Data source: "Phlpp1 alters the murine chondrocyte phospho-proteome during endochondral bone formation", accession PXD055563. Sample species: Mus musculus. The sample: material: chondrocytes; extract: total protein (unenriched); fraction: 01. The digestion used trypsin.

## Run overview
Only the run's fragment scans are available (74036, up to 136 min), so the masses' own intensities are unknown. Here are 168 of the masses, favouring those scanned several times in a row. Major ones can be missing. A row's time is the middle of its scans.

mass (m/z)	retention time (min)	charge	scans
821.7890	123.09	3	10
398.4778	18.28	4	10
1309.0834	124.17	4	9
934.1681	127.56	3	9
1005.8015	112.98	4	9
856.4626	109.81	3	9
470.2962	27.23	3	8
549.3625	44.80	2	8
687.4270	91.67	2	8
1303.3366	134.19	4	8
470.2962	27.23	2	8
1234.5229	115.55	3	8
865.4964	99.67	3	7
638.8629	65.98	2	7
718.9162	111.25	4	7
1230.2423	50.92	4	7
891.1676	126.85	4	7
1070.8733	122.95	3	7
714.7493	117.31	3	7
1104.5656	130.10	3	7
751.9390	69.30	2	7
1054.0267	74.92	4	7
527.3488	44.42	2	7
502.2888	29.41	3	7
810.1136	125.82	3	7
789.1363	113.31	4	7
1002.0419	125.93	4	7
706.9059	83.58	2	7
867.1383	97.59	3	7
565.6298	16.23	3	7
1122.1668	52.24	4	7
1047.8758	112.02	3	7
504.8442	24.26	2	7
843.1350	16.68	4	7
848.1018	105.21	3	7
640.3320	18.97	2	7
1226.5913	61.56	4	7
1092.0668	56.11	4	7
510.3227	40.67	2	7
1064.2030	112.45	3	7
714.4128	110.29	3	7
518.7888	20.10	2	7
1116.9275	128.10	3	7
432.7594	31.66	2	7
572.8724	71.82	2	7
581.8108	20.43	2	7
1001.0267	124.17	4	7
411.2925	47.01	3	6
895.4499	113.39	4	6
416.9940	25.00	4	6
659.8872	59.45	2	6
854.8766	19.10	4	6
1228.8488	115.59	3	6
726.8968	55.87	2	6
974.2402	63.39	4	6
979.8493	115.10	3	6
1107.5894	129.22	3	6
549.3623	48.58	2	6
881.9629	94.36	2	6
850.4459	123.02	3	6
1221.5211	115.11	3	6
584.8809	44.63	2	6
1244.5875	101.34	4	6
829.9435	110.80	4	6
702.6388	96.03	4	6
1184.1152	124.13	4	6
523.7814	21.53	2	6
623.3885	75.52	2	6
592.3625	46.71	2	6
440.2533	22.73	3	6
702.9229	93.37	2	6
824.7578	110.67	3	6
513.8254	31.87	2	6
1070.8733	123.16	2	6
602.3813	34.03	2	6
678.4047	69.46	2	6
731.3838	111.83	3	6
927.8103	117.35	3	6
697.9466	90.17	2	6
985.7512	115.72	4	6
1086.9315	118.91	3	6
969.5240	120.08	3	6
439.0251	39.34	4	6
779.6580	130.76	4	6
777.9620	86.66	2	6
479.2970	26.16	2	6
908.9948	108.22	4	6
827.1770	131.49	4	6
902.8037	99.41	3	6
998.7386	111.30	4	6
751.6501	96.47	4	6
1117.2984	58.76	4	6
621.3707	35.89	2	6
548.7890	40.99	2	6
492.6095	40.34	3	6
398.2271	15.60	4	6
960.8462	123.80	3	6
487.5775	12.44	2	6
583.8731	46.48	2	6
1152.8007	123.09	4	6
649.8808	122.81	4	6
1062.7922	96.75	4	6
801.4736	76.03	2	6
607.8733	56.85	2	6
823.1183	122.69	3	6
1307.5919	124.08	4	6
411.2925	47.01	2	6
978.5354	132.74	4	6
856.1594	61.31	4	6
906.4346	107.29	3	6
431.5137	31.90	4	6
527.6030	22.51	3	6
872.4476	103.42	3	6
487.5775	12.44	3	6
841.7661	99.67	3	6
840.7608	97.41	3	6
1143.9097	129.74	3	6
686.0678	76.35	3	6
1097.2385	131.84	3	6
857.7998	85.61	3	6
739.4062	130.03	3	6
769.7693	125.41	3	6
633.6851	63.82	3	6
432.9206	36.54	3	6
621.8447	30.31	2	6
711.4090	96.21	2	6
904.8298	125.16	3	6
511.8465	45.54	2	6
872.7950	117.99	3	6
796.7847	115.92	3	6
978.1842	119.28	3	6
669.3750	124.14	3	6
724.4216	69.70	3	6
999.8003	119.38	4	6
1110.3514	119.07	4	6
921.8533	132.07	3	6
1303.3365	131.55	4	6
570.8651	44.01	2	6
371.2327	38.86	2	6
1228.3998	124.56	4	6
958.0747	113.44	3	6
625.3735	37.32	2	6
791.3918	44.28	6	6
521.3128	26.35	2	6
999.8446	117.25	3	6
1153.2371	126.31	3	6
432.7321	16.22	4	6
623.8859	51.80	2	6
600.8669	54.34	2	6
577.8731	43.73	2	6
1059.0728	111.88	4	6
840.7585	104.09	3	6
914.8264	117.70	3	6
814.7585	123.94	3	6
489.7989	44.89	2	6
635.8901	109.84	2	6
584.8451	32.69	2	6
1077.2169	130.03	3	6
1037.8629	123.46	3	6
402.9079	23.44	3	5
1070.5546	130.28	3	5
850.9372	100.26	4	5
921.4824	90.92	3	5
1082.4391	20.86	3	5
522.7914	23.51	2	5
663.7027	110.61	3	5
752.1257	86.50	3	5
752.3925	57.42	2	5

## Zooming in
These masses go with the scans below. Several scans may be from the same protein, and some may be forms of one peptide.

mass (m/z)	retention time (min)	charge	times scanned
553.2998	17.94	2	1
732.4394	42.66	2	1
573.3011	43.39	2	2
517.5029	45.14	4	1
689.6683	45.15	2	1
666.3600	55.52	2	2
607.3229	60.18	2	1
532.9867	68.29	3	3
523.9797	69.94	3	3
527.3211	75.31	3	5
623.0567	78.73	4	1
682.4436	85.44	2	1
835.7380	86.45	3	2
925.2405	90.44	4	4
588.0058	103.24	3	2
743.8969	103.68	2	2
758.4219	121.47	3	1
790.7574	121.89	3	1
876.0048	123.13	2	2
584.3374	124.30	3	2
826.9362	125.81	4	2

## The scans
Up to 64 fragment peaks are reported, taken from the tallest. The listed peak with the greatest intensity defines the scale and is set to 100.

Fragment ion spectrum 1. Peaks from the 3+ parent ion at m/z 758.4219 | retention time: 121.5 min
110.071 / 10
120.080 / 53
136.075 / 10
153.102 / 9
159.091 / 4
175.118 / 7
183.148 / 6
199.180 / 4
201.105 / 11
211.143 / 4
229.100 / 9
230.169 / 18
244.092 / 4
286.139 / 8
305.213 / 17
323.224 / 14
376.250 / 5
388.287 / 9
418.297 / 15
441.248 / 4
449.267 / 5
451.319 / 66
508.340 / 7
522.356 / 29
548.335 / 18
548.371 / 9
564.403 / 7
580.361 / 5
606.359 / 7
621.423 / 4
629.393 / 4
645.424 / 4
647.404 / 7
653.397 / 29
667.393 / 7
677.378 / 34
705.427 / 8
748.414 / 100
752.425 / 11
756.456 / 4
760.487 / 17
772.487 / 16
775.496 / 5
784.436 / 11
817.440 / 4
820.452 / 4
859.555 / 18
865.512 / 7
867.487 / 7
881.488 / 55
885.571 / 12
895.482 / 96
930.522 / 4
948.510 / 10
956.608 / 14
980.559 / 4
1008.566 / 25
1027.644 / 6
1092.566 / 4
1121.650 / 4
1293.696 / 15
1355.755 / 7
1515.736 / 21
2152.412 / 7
Peptide candidates:
* (+304.21)-SGVEAFILGDVPMMAK(+304.21) (almost certain)
Peaks accounted for: 120.080 imm. F, 201.105 int. PM-CO, 229.100 int. PM, 286.139 int. GVE, 305.213 cleaved tag, 441.248 y5^2, 449.267 b2, 451.319 y1, 522.356 y2, 548.335 b3, 653.397 y3, 677.378 b4, 748.414 b5, 784.436 y4, 867.487 a6, 881.488 y5, 895.482 b6, 980.559 y6, 1008.566 b7, 1121.650 b8, 1293.696 b10

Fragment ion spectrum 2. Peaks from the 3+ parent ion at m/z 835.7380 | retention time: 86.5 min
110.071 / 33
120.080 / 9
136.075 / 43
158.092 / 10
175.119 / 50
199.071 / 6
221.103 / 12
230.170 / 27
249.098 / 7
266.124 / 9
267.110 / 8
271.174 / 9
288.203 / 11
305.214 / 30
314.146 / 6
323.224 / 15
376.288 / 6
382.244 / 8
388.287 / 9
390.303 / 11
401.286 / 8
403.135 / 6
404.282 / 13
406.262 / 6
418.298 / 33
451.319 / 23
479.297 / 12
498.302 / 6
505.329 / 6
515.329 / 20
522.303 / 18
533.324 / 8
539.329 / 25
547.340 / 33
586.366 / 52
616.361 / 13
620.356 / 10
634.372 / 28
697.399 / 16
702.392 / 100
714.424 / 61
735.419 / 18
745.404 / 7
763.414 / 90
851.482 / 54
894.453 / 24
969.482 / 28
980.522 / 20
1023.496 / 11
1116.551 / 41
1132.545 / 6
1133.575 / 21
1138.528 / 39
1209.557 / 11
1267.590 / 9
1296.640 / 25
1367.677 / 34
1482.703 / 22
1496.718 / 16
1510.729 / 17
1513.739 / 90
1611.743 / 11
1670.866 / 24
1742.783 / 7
Peptide candidates:
* (+304.21)-LESEMEDAYH(+15.99)EHQANLLR (almost certain)
Peaks accounted for: 110.071 imm. H, 136.075 imm. Y, 158.092 y1-NH3, 175.119 y1, 249.098 int. EH-H2O, 266.124 int. HQ, 267.110 int. EH, 271.174 y2-NH3, 288.203 y2, 305.214 cleaved tag, 314.146 int. QAN, 390.303 a1, 401.286 y3, 418.298 b1, 498.302 y4-NH3, 515.329 y4, 547.340 b2, 586.366 y5, 616.361 b3-H2O, 634.372 b3, 697.399 y6-NH3, 714.424 y6, 735.419 a4, 745.404 b4-H2O, 763.414 b4, 851.482 y7, 894.453 b5, 980.522 y8, 1023.496 b6, 1116.551 y9-NH3, 1133.575 y9, 1138.528 b7, 1209.557 b8, 1296.640 y10, 1367.677 y11, 1482.703 y12, 1611.743 y13, 1742.783 y14

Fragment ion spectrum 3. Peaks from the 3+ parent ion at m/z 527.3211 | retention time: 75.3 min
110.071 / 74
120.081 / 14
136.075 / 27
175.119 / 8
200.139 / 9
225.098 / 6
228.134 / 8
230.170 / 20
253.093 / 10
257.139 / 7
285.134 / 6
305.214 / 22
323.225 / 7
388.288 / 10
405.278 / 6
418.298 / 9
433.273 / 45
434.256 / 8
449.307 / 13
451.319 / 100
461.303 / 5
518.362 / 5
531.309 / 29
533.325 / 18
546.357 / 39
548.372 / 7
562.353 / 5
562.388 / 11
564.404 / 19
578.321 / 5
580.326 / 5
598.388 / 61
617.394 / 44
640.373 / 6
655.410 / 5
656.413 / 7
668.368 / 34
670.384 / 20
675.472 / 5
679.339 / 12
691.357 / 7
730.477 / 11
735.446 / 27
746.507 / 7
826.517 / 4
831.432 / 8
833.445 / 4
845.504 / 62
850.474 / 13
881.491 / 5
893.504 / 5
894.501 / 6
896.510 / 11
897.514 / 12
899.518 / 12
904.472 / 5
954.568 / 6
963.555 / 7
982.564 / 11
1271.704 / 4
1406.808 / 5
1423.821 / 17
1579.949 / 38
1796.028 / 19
Peptide candidates:
* (+304.21)-QLALDHFK(+304.21) (almost certain)
Peaks accounted for: 110.071 imm. H, 120.081 imm. F, 225.098 int. DH-CO, 253.093 int. DH, 257.139 int. HF-CO, 285.134 int. HF, 305.214 cleaved tag, 405.278 a1, 433.273 b1, 451.319 y1, 518.362 a2, 546.357 b2, 598.388 y2, 617.394 b3, 730.477 b4, 735.446 y3, 833.445 y4-NH3, 845.504 b5, 850.474 y4, 954.568 a6, 963.555 y5, 982.564 b6, 1579.949 p

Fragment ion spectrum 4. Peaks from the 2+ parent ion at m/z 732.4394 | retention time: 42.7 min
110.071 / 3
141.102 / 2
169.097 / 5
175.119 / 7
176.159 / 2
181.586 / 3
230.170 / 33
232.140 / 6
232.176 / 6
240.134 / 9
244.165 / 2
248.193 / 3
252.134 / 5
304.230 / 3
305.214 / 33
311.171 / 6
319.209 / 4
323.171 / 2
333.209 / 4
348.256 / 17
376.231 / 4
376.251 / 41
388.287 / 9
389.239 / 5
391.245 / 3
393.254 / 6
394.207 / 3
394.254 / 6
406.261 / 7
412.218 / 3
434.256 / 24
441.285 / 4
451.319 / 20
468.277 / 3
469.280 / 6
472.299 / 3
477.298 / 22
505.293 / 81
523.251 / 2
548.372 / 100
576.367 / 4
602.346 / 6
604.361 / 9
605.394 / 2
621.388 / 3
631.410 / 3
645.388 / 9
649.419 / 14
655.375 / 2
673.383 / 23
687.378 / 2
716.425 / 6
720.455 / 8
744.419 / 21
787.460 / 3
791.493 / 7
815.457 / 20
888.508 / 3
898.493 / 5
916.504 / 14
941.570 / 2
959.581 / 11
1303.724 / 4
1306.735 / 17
Peptide candidates:
* (+304.21)-AEPAAATPK(+304.21) (almost certain)
Peaks accounted for: 141.102 int. PA-CO, 169.097 int. PA, 240.134 int. PAA, 305.214 cleaved tag, 311.171 int. PAAA, 348.256 a1, 376.251 b1, 412.218 int. PAAAT, 451.319 y1, 477.298 a2, 505.293 b2, 548.372 y2, 602.346 b3, 631.410 y3-H2O, 645.388 a4, 649.419 y3, 655.375 b4-H2O, 673.383 b4, 716.425 a5, 720.455 y4, 744.419 b5, 787.460 a6, 791.493 y5, 815.457 b6, 888.508 a7, 898.493 b7-H2O, 916.504 b7, 941.570 y7-H2O, 959.581 y7

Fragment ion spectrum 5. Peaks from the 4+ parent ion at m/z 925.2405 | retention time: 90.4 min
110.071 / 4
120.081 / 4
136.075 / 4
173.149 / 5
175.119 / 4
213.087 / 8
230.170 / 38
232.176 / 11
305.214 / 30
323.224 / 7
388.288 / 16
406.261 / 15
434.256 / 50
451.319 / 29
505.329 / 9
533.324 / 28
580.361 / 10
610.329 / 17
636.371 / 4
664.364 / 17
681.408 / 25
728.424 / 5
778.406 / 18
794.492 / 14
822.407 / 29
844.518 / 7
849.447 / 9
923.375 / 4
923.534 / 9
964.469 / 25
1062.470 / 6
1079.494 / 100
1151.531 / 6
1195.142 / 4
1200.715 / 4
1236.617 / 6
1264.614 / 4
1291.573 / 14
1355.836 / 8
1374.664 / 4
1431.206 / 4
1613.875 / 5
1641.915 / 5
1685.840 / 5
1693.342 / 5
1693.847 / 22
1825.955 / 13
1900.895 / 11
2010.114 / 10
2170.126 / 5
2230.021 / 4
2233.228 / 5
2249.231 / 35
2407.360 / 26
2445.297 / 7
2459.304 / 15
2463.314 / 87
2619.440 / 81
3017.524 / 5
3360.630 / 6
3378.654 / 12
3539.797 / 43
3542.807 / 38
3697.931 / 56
Peptide candidates:
* (+304.21)-EVMNADDPDLQRPDEEAIK(+304.21)EITEK(+304.21) (almost certain)
Peaks accounted for: 213.087 int. DP, 305.214 cleaved tag, 406.261 a1, 434.256 b1, 451.319 y1, 505.329 a2, 533.324 b2, 580.361 y2, 610.329 int. PDLQR, 636.371 a3, 664.364 b3, 681.408 y3, 778.406 b4, 794.492 y4, 849.447 b5, 923.534 y5, 964.469 b6, 1062.470 b7-NH3, 1079.494 b7, 1291.573 b9, 1355.836 y6, 1900.895 b14, 2010.114 y12, 2230.021 b17, 2407.360 y15, 2619.440 y17, 3017.524 b21, 3697.931 p

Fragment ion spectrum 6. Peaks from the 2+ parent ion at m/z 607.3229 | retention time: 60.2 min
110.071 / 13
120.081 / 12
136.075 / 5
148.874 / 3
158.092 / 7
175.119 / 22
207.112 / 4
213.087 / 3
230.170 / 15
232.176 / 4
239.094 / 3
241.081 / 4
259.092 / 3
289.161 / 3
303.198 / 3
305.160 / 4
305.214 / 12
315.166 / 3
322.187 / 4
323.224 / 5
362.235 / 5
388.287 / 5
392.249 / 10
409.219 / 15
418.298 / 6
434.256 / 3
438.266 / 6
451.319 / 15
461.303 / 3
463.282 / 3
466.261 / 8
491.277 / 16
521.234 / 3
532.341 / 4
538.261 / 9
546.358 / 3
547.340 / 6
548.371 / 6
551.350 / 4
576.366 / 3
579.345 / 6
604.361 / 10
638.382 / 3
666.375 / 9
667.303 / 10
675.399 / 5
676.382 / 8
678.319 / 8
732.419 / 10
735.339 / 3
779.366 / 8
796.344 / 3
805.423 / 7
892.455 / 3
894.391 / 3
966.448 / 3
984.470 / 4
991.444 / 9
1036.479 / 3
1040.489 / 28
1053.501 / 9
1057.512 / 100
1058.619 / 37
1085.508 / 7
Peptide candidates:
* (+304.21)-LEEESFR (almost certain)
Peaks accounted for: 120.081 imm. F, 158.092 y1-NH3, 175.119 y1, 305.160 y2-NH3, 305.214 cleaved tag, 322.187 y2, 409.219 y3, 418.298 b1, 521.234 y4-NH3, 538.261 y4, 547.340 b2, 667.303 y5, 676.382 b3, 796.344 y6, 805.423 b4, 892.455 b5

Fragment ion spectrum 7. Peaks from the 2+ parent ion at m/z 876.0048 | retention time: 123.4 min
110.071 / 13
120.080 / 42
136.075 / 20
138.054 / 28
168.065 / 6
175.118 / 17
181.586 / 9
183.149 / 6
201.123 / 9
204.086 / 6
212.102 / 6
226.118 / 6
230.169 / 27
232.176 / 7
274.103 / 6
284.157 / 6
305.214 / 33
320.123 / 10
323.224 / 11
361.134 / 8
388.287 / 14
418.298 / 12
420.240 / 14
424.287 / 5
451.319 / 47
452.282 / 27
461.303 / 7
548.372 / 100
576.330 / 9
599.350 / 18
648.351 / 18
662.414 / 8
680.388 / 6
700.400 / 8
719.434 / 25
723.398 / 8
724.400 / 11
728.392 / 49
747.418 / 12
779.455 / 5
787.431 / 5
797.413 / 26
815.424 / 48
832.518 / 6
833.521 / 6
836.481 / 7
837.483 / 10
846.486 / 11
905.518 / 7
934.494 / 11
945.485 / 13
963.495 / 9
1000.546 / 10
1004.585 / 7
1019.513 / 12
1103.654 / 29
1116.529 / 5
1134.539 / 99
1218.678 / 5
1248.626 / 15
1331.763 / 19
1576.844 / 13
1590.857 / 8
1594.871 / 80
Peptide candidates:
* (+304.21)-DLDVVVVSVAGAFR (highly likely)
Peaks accounted for: 120.080 imm. F, 175.118 y1, 305.214 cleaved tag, 420.240 b1, 648.351 b3, 747.418 b4, 846.486 b5, 905.518 y9, 1004.585 y10, 1103.654 y11, 1218.678 y12, 1331.763 y13

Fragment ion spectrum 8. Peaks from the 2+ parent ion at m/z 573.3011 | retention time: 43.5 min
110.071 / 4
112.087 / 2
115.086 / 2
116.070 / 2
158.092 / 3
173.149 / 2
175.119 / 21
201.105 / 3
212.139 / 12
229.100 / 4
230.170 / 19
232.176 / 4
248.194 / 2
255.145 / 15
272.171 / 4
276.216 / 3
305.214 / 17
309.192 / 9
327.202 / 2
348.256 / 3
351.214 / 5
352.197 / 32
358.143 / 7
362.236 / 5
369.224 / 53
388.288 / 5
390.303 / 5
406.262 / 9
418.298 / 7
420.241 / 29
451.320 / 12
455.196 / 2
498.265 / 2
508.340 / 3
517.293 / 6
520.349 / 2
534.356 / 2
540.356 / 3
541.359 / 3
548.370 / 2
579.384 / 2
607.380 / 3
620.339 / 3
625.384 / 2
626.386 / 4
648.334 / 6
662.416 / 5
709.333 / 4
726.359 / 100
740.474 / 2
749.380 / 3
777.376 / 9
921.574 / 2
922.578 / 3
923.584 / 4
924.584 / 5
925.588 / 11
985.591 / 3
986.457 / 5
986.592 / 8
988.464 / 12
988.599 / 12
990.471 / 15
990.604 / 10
Peptide candidates:
* (+304.21)-DPMEPPR (almost certain)
Peaks accounted for: 112.087 imm. R-NH3, 158.092 y1-NH3, 175.119 y1, 201.105 int. PM-CO, 229.100 int. PM, 255.145 y2-NH3, 272.171 y2, 305.214 cleaved tag, 351.214 y3-H2O, 352.197 y3-NH3, 358.143 int. PME, 369.224 y3, 420.241 b1, 455.196 int. PMEP, 498.265 y4, 517.293 b2, 620.339 a3, 648.334 b3, 709.333 y6-NH3, 726.359 y6, 749.380 a4, 777.376 b4

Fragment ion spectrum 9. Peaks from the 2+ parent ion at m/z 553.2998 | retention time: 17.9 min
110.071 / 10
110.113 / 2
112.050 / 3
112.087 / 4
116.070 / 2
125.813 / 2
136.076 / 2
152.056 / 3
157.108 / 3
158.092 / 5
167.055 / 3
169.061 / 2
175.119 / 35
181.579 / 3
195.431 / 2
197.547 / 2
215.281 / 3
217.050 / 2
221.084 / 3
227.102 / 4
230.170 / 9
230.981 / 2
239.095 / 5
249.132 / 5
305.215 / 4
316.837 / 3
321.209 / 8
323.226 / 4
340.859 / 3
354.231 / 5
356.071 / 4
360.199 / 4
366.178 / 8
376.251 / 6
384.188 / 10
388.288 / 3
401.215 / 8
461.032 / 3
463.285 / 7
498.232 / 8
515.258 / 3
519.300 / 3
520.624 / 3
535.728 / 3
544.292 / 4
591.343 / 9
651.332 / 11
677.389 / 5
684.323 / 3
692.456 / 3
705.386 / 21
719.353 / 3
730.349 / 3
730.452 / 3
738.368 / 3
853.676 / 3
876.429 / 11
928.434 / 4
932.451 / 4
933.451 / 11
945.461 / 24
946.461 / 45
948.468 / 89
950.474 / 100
Peptide candidates:
* (+304.21)-ASQNPER (almost certain)
Peaks accounted for: 112.087 imm. R-NH3, 157.108 y1-H2O, 158.092 y1-NH3, 175.119 y1, 305.215 cleaved tag, 376.251 b1, 384.188 y3-NH3, 401.215 y3, 463.285 b2, 498.232 y4-NH3, 515.258 y4, 544.292 p-H2O^2, 591.343 b3, 677.389 a4, 705.386 b4, 730.349 y6

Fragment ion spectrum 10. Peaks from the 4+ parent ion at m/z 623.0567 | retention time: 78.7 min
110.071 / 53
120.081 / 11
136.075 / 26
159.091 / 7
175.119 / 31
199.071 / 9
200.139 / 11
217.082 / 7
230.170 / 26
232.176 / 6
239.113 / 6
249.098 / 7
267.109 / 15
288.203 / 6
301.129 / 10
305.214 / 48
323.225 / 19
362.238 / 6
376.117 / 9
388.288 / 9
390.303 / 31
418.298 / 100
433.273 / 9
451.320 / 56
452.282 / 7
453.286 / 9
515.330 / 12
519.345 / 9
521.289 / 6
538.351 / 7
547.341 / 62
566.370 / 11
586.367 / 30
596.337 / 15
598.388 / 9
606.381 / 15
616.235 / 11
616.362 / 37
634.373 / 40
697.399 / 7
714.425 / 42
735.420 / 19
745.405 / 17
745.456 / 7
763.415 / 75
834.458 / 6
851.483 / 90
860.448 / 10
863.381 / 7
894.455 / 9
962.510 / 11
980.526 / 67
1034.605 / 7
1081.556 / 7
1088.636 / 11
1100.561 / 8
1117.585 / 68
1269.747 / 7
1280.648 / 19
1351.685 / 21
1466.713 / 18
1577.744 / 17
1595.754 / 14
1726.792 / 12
Compared with scan 2, this peptide measures about 15.99 Da lighter. Shared peaks include that scan's b5, y1, y2, y4, y5, y6, y7 and y8. Moved by the same mass: that scan's y9 to 1117.585, y10 to 1280.648, y11 to 1351.685, y12 to 1466.713, y13 to 1595.754.
Peptide candidates:
* (+304.21)-LESEMEDAYHEHQANLLR (almost certain)
Peaks accounted for: 110.071 imm. H, 136.075 imm. Y, 175.119 y1, 199.071 int. ES-H2O, 217.082 int. ES, 239.113 int. HE-CO, 249.098 int. HE-H2O, 267.109 int. HE, 288.203 y2, 301.129 int. YH, 305.214 cleaved tag, 376.117 int. MED, 390.303 a1, 418.298 b1, 515.330 y4, 519.345 a2, 547.341 b2, 586.367 y5, 606.381 a3, 616.362 b3-H2O, 634.373 b3, 697.399 y6-NH3, 714.425 y6, 735.420 a4, 745.405 b4-H2O, 763.415 b4, 834.458 y7-NH3, 851.483 y7, 894.455 b5, 962.510 y8-H2O, 980.526 y8, 1100.561 y9-NH3, 1117.585 y9, 1280.648 y10, 1351.685 y11, 1466.713 y12, 1577.744 y13-H2O, 1595.754 y13, 1726.792 y14

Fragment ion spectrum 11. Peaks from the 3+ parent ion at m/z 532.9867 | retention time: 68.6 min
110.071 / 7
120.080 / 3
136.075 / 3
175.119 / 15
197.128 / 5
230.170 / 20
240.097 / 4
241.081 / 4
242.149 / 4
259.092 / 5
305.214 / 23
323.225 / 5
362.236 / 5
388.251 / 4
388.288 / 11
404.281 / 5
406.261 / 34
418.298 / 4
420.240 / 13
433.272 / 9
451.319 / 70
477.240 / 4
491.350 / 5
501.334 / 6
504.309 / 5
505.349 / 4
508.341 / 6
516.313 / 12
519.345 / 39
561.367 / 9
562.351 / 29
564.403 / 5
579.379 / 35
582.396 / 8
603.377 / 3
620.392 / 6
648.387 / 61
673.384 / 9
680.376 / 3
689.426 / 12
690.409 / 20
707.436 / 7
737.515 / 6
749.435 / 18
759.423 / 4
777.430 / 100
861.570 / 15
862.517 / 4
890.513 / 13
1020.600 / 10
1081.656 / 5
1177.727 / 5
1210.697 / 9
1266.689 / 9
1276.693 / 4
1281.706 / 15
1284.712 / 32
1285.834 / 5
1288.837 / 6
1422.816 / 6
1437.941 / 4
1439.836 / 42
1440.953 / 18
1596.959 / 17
Peptide candidates:
* (+304.21)-TIEELQQK(+304.21) (almost certain)
Peaks accounted for: 241.081 int. EE-H2O, 242.149 int. LQ, 259.092 int. EE, 305.214 cleaved tag, 406.261 b1, 451.319 y1, 491.350 a2, 501.334 b2-H2O, 519.345 b2, 561.367 y2-H2O, 562.351 y2-NH3, 579.379 y2, 620.392 a3, 648.387 b3, 689.426 y3-H2O, 690.409 y3-NH3, 707.436 y3, 749.435 a4, 759.423 b4-H2O, 777.430 b4, 862.517 a5, 890.513 b5

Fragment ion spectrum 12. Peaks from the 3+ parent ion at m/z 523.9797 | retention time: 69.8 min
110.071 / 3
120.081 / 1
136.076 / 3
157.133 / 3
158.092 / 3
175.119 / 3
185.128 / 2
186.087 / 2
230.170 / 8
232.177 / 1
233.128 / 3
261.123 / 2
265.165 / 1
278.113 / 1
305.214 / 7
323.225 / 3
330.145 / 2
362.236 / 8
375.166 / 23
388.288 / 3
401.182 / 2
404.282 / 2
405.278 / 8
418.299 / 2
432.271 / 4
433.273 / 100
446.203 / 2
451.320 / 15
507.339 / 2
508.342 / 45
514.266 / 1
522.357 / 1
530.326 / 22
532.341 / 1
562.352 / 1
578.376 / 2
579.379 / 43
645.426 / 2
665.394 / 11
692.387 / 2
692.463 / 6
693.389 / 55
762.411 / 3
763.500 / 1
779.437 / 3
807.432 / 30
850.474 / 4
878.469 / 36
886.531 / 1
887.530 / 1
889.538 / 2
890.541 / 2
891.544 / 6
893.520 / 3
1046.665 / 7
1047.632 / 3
Peptide candidates:
* (+304.21)-GAPYNALAGK(+304.21) (almost certain)
Peaks accounted for: 136.076 imm. Y, 157.133 int. AL-CO, 158.092 int. NA-CO, 185.128 int. AL, 186.087 int. NA, 233.128 int. PY-CO, 261.123 int. PY, 278.113 int. YN, 305.214 cleaved tag, 362.236 b1, 375.166 int. PYN, 405.278 a2, 433.273 b2, 446.203 int. APYN, 451.320 y1, 508.342 y2, 530.326 b3, 562.352 y3-NH3, 579.379 y3, 665.394 a4, 692.463 y4, 693.389 b4, 763.500 y5, 779.437 a5, 807.432 b5, 850.474 a6, 878.469 b6

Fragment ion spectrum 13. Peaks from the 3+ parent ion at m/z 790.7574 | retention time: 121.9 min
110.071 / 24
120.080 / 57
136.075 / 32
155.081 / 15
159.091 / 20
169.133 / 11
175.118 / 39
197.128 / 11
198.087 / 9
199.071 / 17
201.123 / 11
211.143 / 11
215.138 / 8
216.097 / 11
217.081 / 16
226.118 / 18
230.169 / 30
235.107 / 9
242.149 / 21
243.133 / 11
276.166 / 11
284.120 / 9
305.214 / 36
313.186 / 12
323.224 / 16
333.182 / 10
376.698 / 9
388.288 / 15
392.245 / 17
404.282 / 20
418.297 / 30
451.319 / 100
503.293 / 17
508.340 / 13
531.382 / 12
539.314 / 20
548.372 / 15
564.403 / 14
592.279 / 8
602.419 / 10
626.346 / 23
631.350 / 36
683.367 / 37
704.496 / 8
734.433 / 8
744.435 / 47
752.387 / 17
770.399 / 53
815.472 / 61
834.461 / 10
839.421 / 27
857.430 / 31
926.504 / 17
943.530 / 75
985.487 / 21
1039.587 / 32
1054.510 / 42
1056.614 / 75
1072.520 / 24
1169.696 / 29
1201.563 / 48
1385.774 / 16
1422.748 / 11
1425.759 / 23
Peptide candidates:
* (+304.21)-SFSGSSQSEIIQAIQNLTR (almost certain)
Peaks accounted for: 120.080 imm. F, 175.118 y1, 197.128 int. LT-H2O, 198.087 int. SQ-H2O, 199.071 int. SE-H2O, 215.138 int. LT, 216.097 int. SQ, 217.081 int. SE, 235.107 int. FS, 242.149 int. IQ, 243.133 int. EI, 276.166 y2, 305.214 cleaved tag, 313.186 int. IQA, 392.245 b1, 503.293 y4, 539.314 b2, 626.346 b3, 631.350 y5, 683.367 b4, 744.435 y6, 752.387 b5-H2O, 770.399 b5, 815.472 y7, 839.421 b6-H2O, 857.430 b6, 926.504 y8-NH3, 943.530 y8, 985.487 b7, 1039.587 y9-NH3, 1054.510 b8-H2O, 1056.614 y9, 1072.520 b8, 1169.696 y10, 1201.563 b9, 1385.774 y12

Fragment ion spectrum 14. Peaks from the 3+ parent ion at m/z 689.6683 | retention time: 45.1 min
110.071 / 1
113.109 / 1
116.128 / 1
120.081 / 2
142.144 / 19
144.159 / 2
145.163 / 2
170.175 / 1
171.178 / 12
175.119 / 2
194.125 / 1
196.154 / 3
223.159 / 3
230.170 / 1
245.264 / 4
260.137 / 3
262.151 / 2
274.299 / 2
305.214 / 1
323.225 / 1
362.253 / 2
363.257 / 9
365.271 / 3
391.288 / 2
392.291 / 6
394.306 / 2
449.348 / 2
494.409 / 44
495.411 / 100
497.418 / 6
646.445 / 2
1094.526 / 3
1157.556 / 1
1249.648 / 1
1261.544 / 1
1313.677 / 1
Peptide candidates:
* (+304.21)-FAQHGTFEYEYSQR (about even)
Peaks accounted for: 110.071 imm. H, 120.081 imm. F, 175.119 y1, 305.214 cleaved tag, 1261.544 y10-H2O

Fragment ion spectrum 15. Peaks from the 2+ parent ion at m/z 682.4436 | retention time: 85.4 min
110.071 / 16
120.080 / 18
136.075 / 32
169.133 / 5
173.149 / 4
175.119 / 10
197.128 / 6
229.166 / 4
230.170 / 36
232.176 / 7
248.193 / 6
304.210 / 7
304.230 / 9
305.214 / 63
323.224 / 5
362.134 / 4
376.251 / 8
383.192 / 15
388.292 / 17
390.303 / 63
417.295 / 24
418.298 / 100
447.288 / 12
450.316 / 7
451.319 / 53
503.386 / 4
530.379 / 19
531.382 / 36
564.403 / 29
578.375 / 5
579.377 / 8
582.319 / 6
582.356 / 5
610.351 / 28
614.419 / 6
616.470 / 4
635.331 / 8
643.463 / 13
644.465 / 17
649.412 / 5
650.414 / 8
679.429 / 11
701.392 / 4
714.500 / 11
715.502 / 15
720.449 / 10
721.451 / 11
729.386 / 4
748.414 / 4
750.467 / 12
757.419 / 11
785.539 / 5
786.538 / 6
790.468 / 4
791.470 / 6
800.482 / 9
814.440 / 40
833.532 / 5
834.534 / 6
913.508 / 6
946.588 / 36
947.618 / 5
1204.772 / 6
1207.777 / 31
Peptide candidates:
* (+304.21)-LPVADIK(+304.21) (more likely than not)
* (+304.21)-IPVADIK(+304.21) (less likely)
Fragments explained for the first candidate: 305.214 cleaved tag, 383.192 int. PVAD, 390.303 a1, 418.298 b1, 451.319 y1, 564.403 y2, 614.419 b3, 679.429 y3, 750.467 y4, 800.482 b5, 946.588 y6
Apparently also in the isolation window: (+304.21)-LLIAAQK(+304.21)/2 at m/z 682.96, with 531.382 b2, 579.377 y2, 644.465 b3, 650.414 y3, 715.502 b4, 721.451 y4, 786.538 b5, 834.534 y5, 947.618 y6

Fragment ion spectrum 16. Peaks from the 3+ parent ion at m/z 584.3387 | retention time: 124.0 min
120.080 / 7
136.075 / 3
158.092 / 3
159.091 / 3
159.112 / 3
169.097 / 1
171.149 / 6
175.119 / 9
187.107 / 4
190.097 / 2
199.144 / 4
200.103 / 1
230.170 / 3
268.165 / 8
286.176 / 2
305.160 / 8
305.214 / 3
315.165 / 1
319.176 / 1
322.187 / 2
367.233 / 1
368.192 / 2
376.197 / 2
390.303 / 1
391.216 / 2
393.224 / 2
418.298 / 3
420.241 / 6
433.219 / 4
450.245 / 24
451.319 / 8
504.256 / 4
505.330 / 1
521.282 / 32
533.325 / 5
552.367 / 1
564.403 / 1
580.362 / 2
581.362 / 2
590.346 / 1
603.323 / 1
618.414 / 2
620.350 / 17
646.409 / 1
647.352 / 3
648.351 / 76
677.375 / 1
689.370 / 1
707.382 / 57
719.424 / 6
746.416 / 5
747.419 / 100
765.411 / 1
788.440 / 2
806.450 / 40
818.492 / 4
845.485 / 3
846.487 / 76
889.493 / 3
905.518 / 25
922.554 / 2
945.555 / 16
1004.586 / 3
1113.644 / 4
Same neutral mass as scan 7, at another charge. Recurring here: that scan's b1, b3, b4, b5, y1, y9 and y10.
Peptide candidates:
* (+304.21)-DLDVVVVSVAGAFR (almost certain)
Peaks accounted for: 120.080 imm. F, 158.092 y1-NH3, 159.112 int. VS-CO, 169.097 int. VS-H2O, 171.149 int. VV-CO, 175.119 y1, 187.107 int. VS, 199.144 int. VV, 200.103 int. AGA, 268.165 int. VVS-H2O, 286.176 int. VVS, 305.160 y2-NH3, 305.214 cleaved tag, 315.165 int. SVAG, 322.187 y2, 376.197 y3-NH3, 393.224 y3, 420.241 b1, 433.219 y4-NH3, 450.245 y4, 504.256 y5-NH3, 505.330 a2, 521.282 y5, 533.325 b2, 603.323 y6-NH3, 620.350 y6, 648.351 b3, 689.370 y7-H2O, 707.382 y7, 719.424 a4, 747.419 b4, 788.440 y8-H2O, 806.450 y8, 818.492 a5, 846.487 b5, 905.518 y9, 945.555 b6, 1004.586 y10, 1113.644 b8-H2O

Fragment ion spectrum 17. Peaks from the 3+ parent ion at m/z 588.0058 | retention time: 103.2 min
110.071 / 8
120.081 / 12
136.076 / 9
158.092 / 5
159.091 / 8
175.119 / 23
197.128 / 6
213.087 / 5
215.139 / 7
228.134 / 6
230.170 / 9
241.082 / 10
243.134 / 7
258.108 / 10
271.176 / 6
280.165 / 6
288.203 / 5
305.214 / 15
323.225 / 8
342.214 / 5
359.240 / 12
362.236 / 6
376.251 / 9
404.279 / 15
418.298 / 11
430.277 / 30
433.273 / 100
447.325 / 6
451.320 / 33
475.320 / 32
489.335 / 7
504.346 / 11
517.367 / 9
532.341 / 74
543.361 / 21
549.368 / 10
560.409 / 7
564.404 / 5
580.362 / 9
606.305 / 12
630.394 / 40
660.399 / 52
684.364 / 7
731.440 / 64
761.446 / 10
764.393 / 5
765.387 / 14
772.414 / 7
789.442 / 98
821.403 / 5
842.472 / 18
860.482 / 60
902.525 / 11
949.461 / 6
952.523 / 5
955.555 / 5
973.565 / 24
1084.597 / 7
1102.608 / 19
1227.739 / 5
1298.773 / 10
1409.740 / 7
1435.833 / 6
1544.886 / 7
Peptide candidates:
* (+304.21)-QVQELETSLAALR (almost certain)
Peaks accounted for: 158.092 y1-NH3, 175.119 y1, 215.139 int. EL-CO, 228.134 int. VQ, 243.134 int. EL, 258.108 int. QE, 271.176 y2-NH3, 288.203 y2, 305.214 cleaved tag, 342.214 y3-NH3, 359.240 y3, 430.277 y4, 433.273 b1, 504.346 a2, 532.341 b2, 543.361 y5, 630.394 y6, 660.399 b3, 731.440 y7, 761.446 a4, 772.414 b4-NH3, 789.442 b4, 842.472 y8-H2O, 860.482 y8, 902.525 b5, 955.555 y9-H2O, 973.565 y9, 1084.597 y10-H2O, 1102.608 y10

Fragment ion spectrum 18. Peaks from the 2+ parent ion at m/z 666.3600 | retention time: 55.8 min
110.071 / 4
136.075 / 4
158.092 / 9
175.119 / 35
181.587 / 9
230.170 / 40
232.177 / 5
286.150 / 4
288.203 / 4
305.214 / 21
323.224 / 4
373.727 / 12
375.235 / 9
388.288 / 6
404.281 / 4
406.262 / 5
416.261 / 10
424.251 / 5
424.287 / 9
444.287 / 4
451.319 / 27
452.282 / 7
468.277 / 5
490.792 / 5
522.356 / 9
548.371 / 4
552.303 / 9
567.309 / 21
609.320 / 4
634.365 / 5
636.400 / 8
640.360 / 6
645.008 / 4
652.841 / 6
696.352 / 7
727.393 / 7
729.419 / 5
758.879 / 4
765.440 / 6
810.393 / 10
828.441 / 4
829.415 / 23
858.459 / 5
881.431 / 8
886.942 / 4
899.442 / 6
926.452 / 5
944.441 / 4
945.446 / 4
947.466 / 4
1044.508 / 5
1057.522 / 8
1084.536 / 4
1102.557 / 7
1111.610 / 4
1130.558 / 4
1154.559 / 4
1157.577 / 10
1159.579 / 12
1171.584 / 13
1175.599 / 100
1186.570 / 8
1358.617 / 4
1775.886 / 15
Peptide candidates:
* (+304.21)-TFSSTESLR (highly likely)
Peaks accounted for: 158.092 y1-NH3, 175.119 y1, 288.203 y2, 305.214 cleaved tag, 375.235 y3, 406.262 b1, 640.360 b3, 727.393 b4, 828.441 b5, 926.452 y8, 1044.508 b7

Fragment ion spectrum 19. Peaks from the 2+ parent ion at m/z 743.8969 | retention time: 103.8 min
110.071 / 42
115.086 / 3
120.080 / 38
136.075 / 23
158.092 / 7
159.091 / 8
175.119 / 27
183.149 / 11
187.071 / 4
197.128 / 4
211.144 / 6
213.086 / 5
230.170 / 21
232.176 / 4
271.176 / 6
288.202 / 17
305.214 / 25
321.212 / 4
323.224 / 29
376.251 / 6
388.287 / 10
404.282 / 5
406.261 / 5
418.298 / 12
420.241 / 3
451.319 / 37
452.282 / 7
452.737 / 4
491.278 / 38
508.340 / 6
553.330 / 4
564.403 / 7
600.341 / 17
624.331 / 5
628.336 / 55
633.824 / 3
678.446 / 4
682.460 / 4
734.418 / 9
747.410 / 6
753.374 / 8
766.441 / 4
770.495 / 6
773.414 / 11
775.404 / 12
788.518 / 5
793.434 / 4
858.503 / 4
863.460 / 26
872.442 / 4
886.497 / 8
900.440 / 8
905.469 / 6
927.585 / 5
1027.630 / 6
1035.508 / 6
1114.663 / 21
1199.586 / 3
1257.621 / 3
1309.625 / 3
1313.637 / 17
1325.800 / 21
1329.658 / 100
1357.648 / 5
Peptide candidates:
* (+304.21)-FGDEFLGELR (almost certain)
Peaks accounted for: 120.080 imm. F, 158.092 y1-NH3, 175.119 y1, 271.176 y2-NH3, 288.202 y2, 305.214 cleaved tag, 452.282 b1, 624.331 b3, 734.418 y6, 753.374 b4, 863.460 y7, 872.442 a5, 900.440 b5, 1035.508 y9, 1199.586 b8

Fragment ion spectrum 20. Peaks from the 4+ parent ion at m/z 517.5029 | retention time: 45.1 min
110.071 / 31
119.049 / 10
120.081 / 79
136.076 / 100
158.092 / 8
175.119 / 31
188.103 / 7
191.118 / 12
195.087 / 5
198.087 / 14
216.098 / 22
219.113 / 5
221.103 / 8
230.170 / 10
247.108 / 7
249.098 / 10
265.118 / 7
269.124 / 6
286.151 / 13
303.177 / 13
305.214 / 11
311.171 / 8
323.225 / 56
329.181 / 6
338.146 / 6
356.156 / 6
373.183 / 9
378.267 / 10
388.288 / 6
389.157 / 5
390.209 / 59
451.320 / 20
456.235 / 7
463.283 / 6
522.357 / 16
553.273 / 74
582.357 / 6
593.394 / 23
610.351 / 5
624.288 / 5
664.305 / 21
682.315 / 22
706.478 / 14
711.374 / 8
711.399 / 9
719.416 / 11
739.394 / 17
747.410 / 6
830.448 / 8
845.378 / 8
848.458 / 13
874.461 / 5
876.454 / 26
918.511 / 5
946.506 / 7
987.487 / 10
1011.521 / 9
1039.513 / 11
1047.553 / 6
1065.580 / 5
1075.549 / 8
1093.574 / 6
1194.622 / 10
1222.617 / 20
Peptide candidates:
* (+304.21)-FAQHGTFEYEYSQR (almost certain)
Peaks accounted for: 110.071 imm. H, 120.081 imm. F, 136.076 imm. Y, 158.092 y1-NH3, 175.119 y1, 188.103 int. SQ-CO, 195.087 int. HG, 198.087 int. SQ-H2O, 216.098 int. SQ, 286.151 y2-NH3, 303.177 y2, 305.214 cleaved tag, 373.183 y3-NH3, 390.209 y3, 553.273 y4, 664.305 y5-H2O, 682.315 y5, 845.378 y6, 918.511 a6, 946.506 b6, 1065.580 a7, 1093.574 b7, 1194.622 a8, 1222.617 b8

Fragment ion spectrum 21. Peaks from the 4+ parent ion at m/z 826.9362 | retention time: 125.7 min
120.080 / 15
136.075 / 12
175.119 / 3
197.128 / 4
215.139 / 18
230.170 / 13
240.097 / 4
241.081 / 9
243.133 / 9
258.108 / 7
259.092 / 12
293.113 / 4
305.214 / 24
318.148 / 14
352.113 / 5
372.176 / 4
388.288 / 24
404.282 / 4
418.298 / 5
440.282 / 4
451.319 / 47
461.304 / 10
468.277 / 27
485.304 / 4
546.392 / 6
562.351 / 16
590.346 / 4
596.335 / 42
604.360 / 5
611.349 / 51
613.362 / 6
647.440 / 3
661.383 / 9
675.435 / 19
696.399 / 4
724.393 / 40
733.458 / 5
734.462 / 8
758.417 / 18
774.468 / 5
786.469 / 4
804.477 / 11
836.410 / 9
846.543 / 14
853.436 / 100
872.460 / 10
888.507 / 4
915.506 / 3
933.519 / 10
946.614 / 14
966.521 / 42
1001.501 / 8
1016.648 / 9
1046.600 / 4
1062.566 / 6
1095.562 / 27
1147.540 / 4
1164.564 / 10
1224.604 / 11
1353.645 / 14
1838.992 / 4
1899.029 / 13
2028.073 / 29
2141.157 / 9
Peptide candidates:
* (+304.21)-YQQELEEEIK(+304.21)ELYENFC(+57.02)K(+304.21) (almost certain)
Peaks accounted for: 120.080 imm. F, 136.075 imm. Y, 215.139 int. EL-CO, 240.097 int. QE-H2O, 241.081 int. EE-H2O, 243.133 int. EL, 258.108 int. QE, 259.092 int. EE, 293.113 int. YE, 305.214 cleaved tag, 372.176 int. ELE, 440.282 a1, 451.319 y1, 468.277 b1, 546.392 int. IK(+304.21), 562.351 int. K(+304.21)E, 596.335 b2, 611.349 y2, 675.435 int. EIK(+304.21), 696.399 a3, 724.393 b3, 758.417 y3, 804.477 int. EEIK(+304.21), 836.410 b4-NH3, 853.436 b4, 872.460 y4, 966.521 b5, 1001.501 y5, 1062.566 b12-NH3^2, 1095.562 b6, 1147.540 y6-NH3, 1164.564 y6, 1224.604 b7, 1353.645 b8, 1838.992 y9, 1899.029 b10, 2028.073 b11, 2141.157 b12

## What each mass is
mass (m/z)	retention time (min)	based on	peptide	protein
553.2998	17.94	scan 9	(+304.21)-ASQNPER	Mrpl39
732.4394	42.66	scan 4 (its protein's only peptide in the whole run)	(+304.21)-AEPAAATPK(+304.21)	Saysd1 (rests on one peptide)
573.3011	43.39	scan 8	(+304.21)-DPMEPPR	a variant or close relative of Snw1
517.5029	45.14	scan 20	(+304.21)-FAQHGTFEYEYSQR	Sfpq
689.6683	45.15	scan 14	(+304.21)-FAQHGTFEYEYSQR (uncertain)	Sfpq, if the peptide is right
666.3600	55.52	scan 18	(+304.21)-TFSSTESLR	Golga2
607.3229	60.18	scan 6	(+304.21)-LEEESFR	Rasa3
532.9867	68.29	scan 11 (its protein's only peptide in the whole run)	(+304.21)-TIEELQQK(+304.21)	Krt31 (or a close relative), a contaminant (rests on one peptide)
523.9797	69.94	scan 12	(+304.21)-GAPYNALAGK(+304.21)	Nenf
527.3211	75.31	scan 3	(+304.21)-QLALDHFK(+304.21)	Atl3
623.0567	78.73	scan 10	(+304.21)-LESEMEDAYHEHQANLLR	Sfpq
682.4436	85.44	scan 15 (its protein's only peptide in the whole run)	(+304.21)-LPVADIK(+304.21) (I or L uncertain)	Elmo1 (or a close relative) (rests on one peptide)
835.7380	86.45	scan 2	(+304.21)-LESEMEDAYH(+15.99)EHQANLLR	Sfpq
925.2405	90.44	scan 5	(+304.21)-EVMNADDPDLQRPDEEAIK(+304.21)EITEK(+304.21)	Snw1
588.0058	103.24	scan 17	(+304.21)-QVQELETSLAALR	Golga2
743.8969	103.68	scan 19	(+304.21)-FGDEFLGELR	Rasa3
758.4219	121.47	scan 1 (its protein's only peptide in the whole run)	(+304.21)-SGVEAFILGDVPMMAK(+304.21)	Snx33 (rests on one peptide)
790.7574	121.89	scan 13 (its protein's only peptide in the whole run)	(+304.21)-SFSGSSQSEIIQAIQNLTR	Arhgef28 (rests on one peptide)
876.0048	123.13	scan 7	(+304.21)-DLDVVVVSVAGAFR	Atl3
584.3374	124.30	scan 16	(+304.21)-DLDVVVVSVAGAFR	Atl3
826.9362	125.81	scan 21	(+304.21)-YQQELEEEIK(+304.21)ELYENFC(+57.02)K(+304.21)	Atl3

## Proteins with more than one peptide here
- Scans 2, 10 and 20: 2 peptides of Splicing factor, proline- and glutamine-rich (Sfpq, Q8VIJ6). These scans cover residues 472-485 and 511-528 of its 699 residues. Scan 14 may belong here too.
- Scans 3, 7, 16 and 21: 3 peptides of Atlastin-3 (Atl3, Q91YH5). These scans cover residues 57-70, 392-399 and 413-430 of its 541 residues.
- Scans 5 and 8: 2 peptides of SNW domain-containing protein 1 (Snw1, Q9CSN1) or of its close relatives.
- Scans 6 and 19: 2 peptides of Ras GTPase-activating protein 3 (Rasa3, Q60790). These scans cover residues 238-247 and 635-641 of its 834 residues.
- Scans 17 and 18: 2 peptides of Golgin subfamily A member 2 (Golga2, Q921M4). These scans cover residues 117-125 and 431-443 of its 999 residues.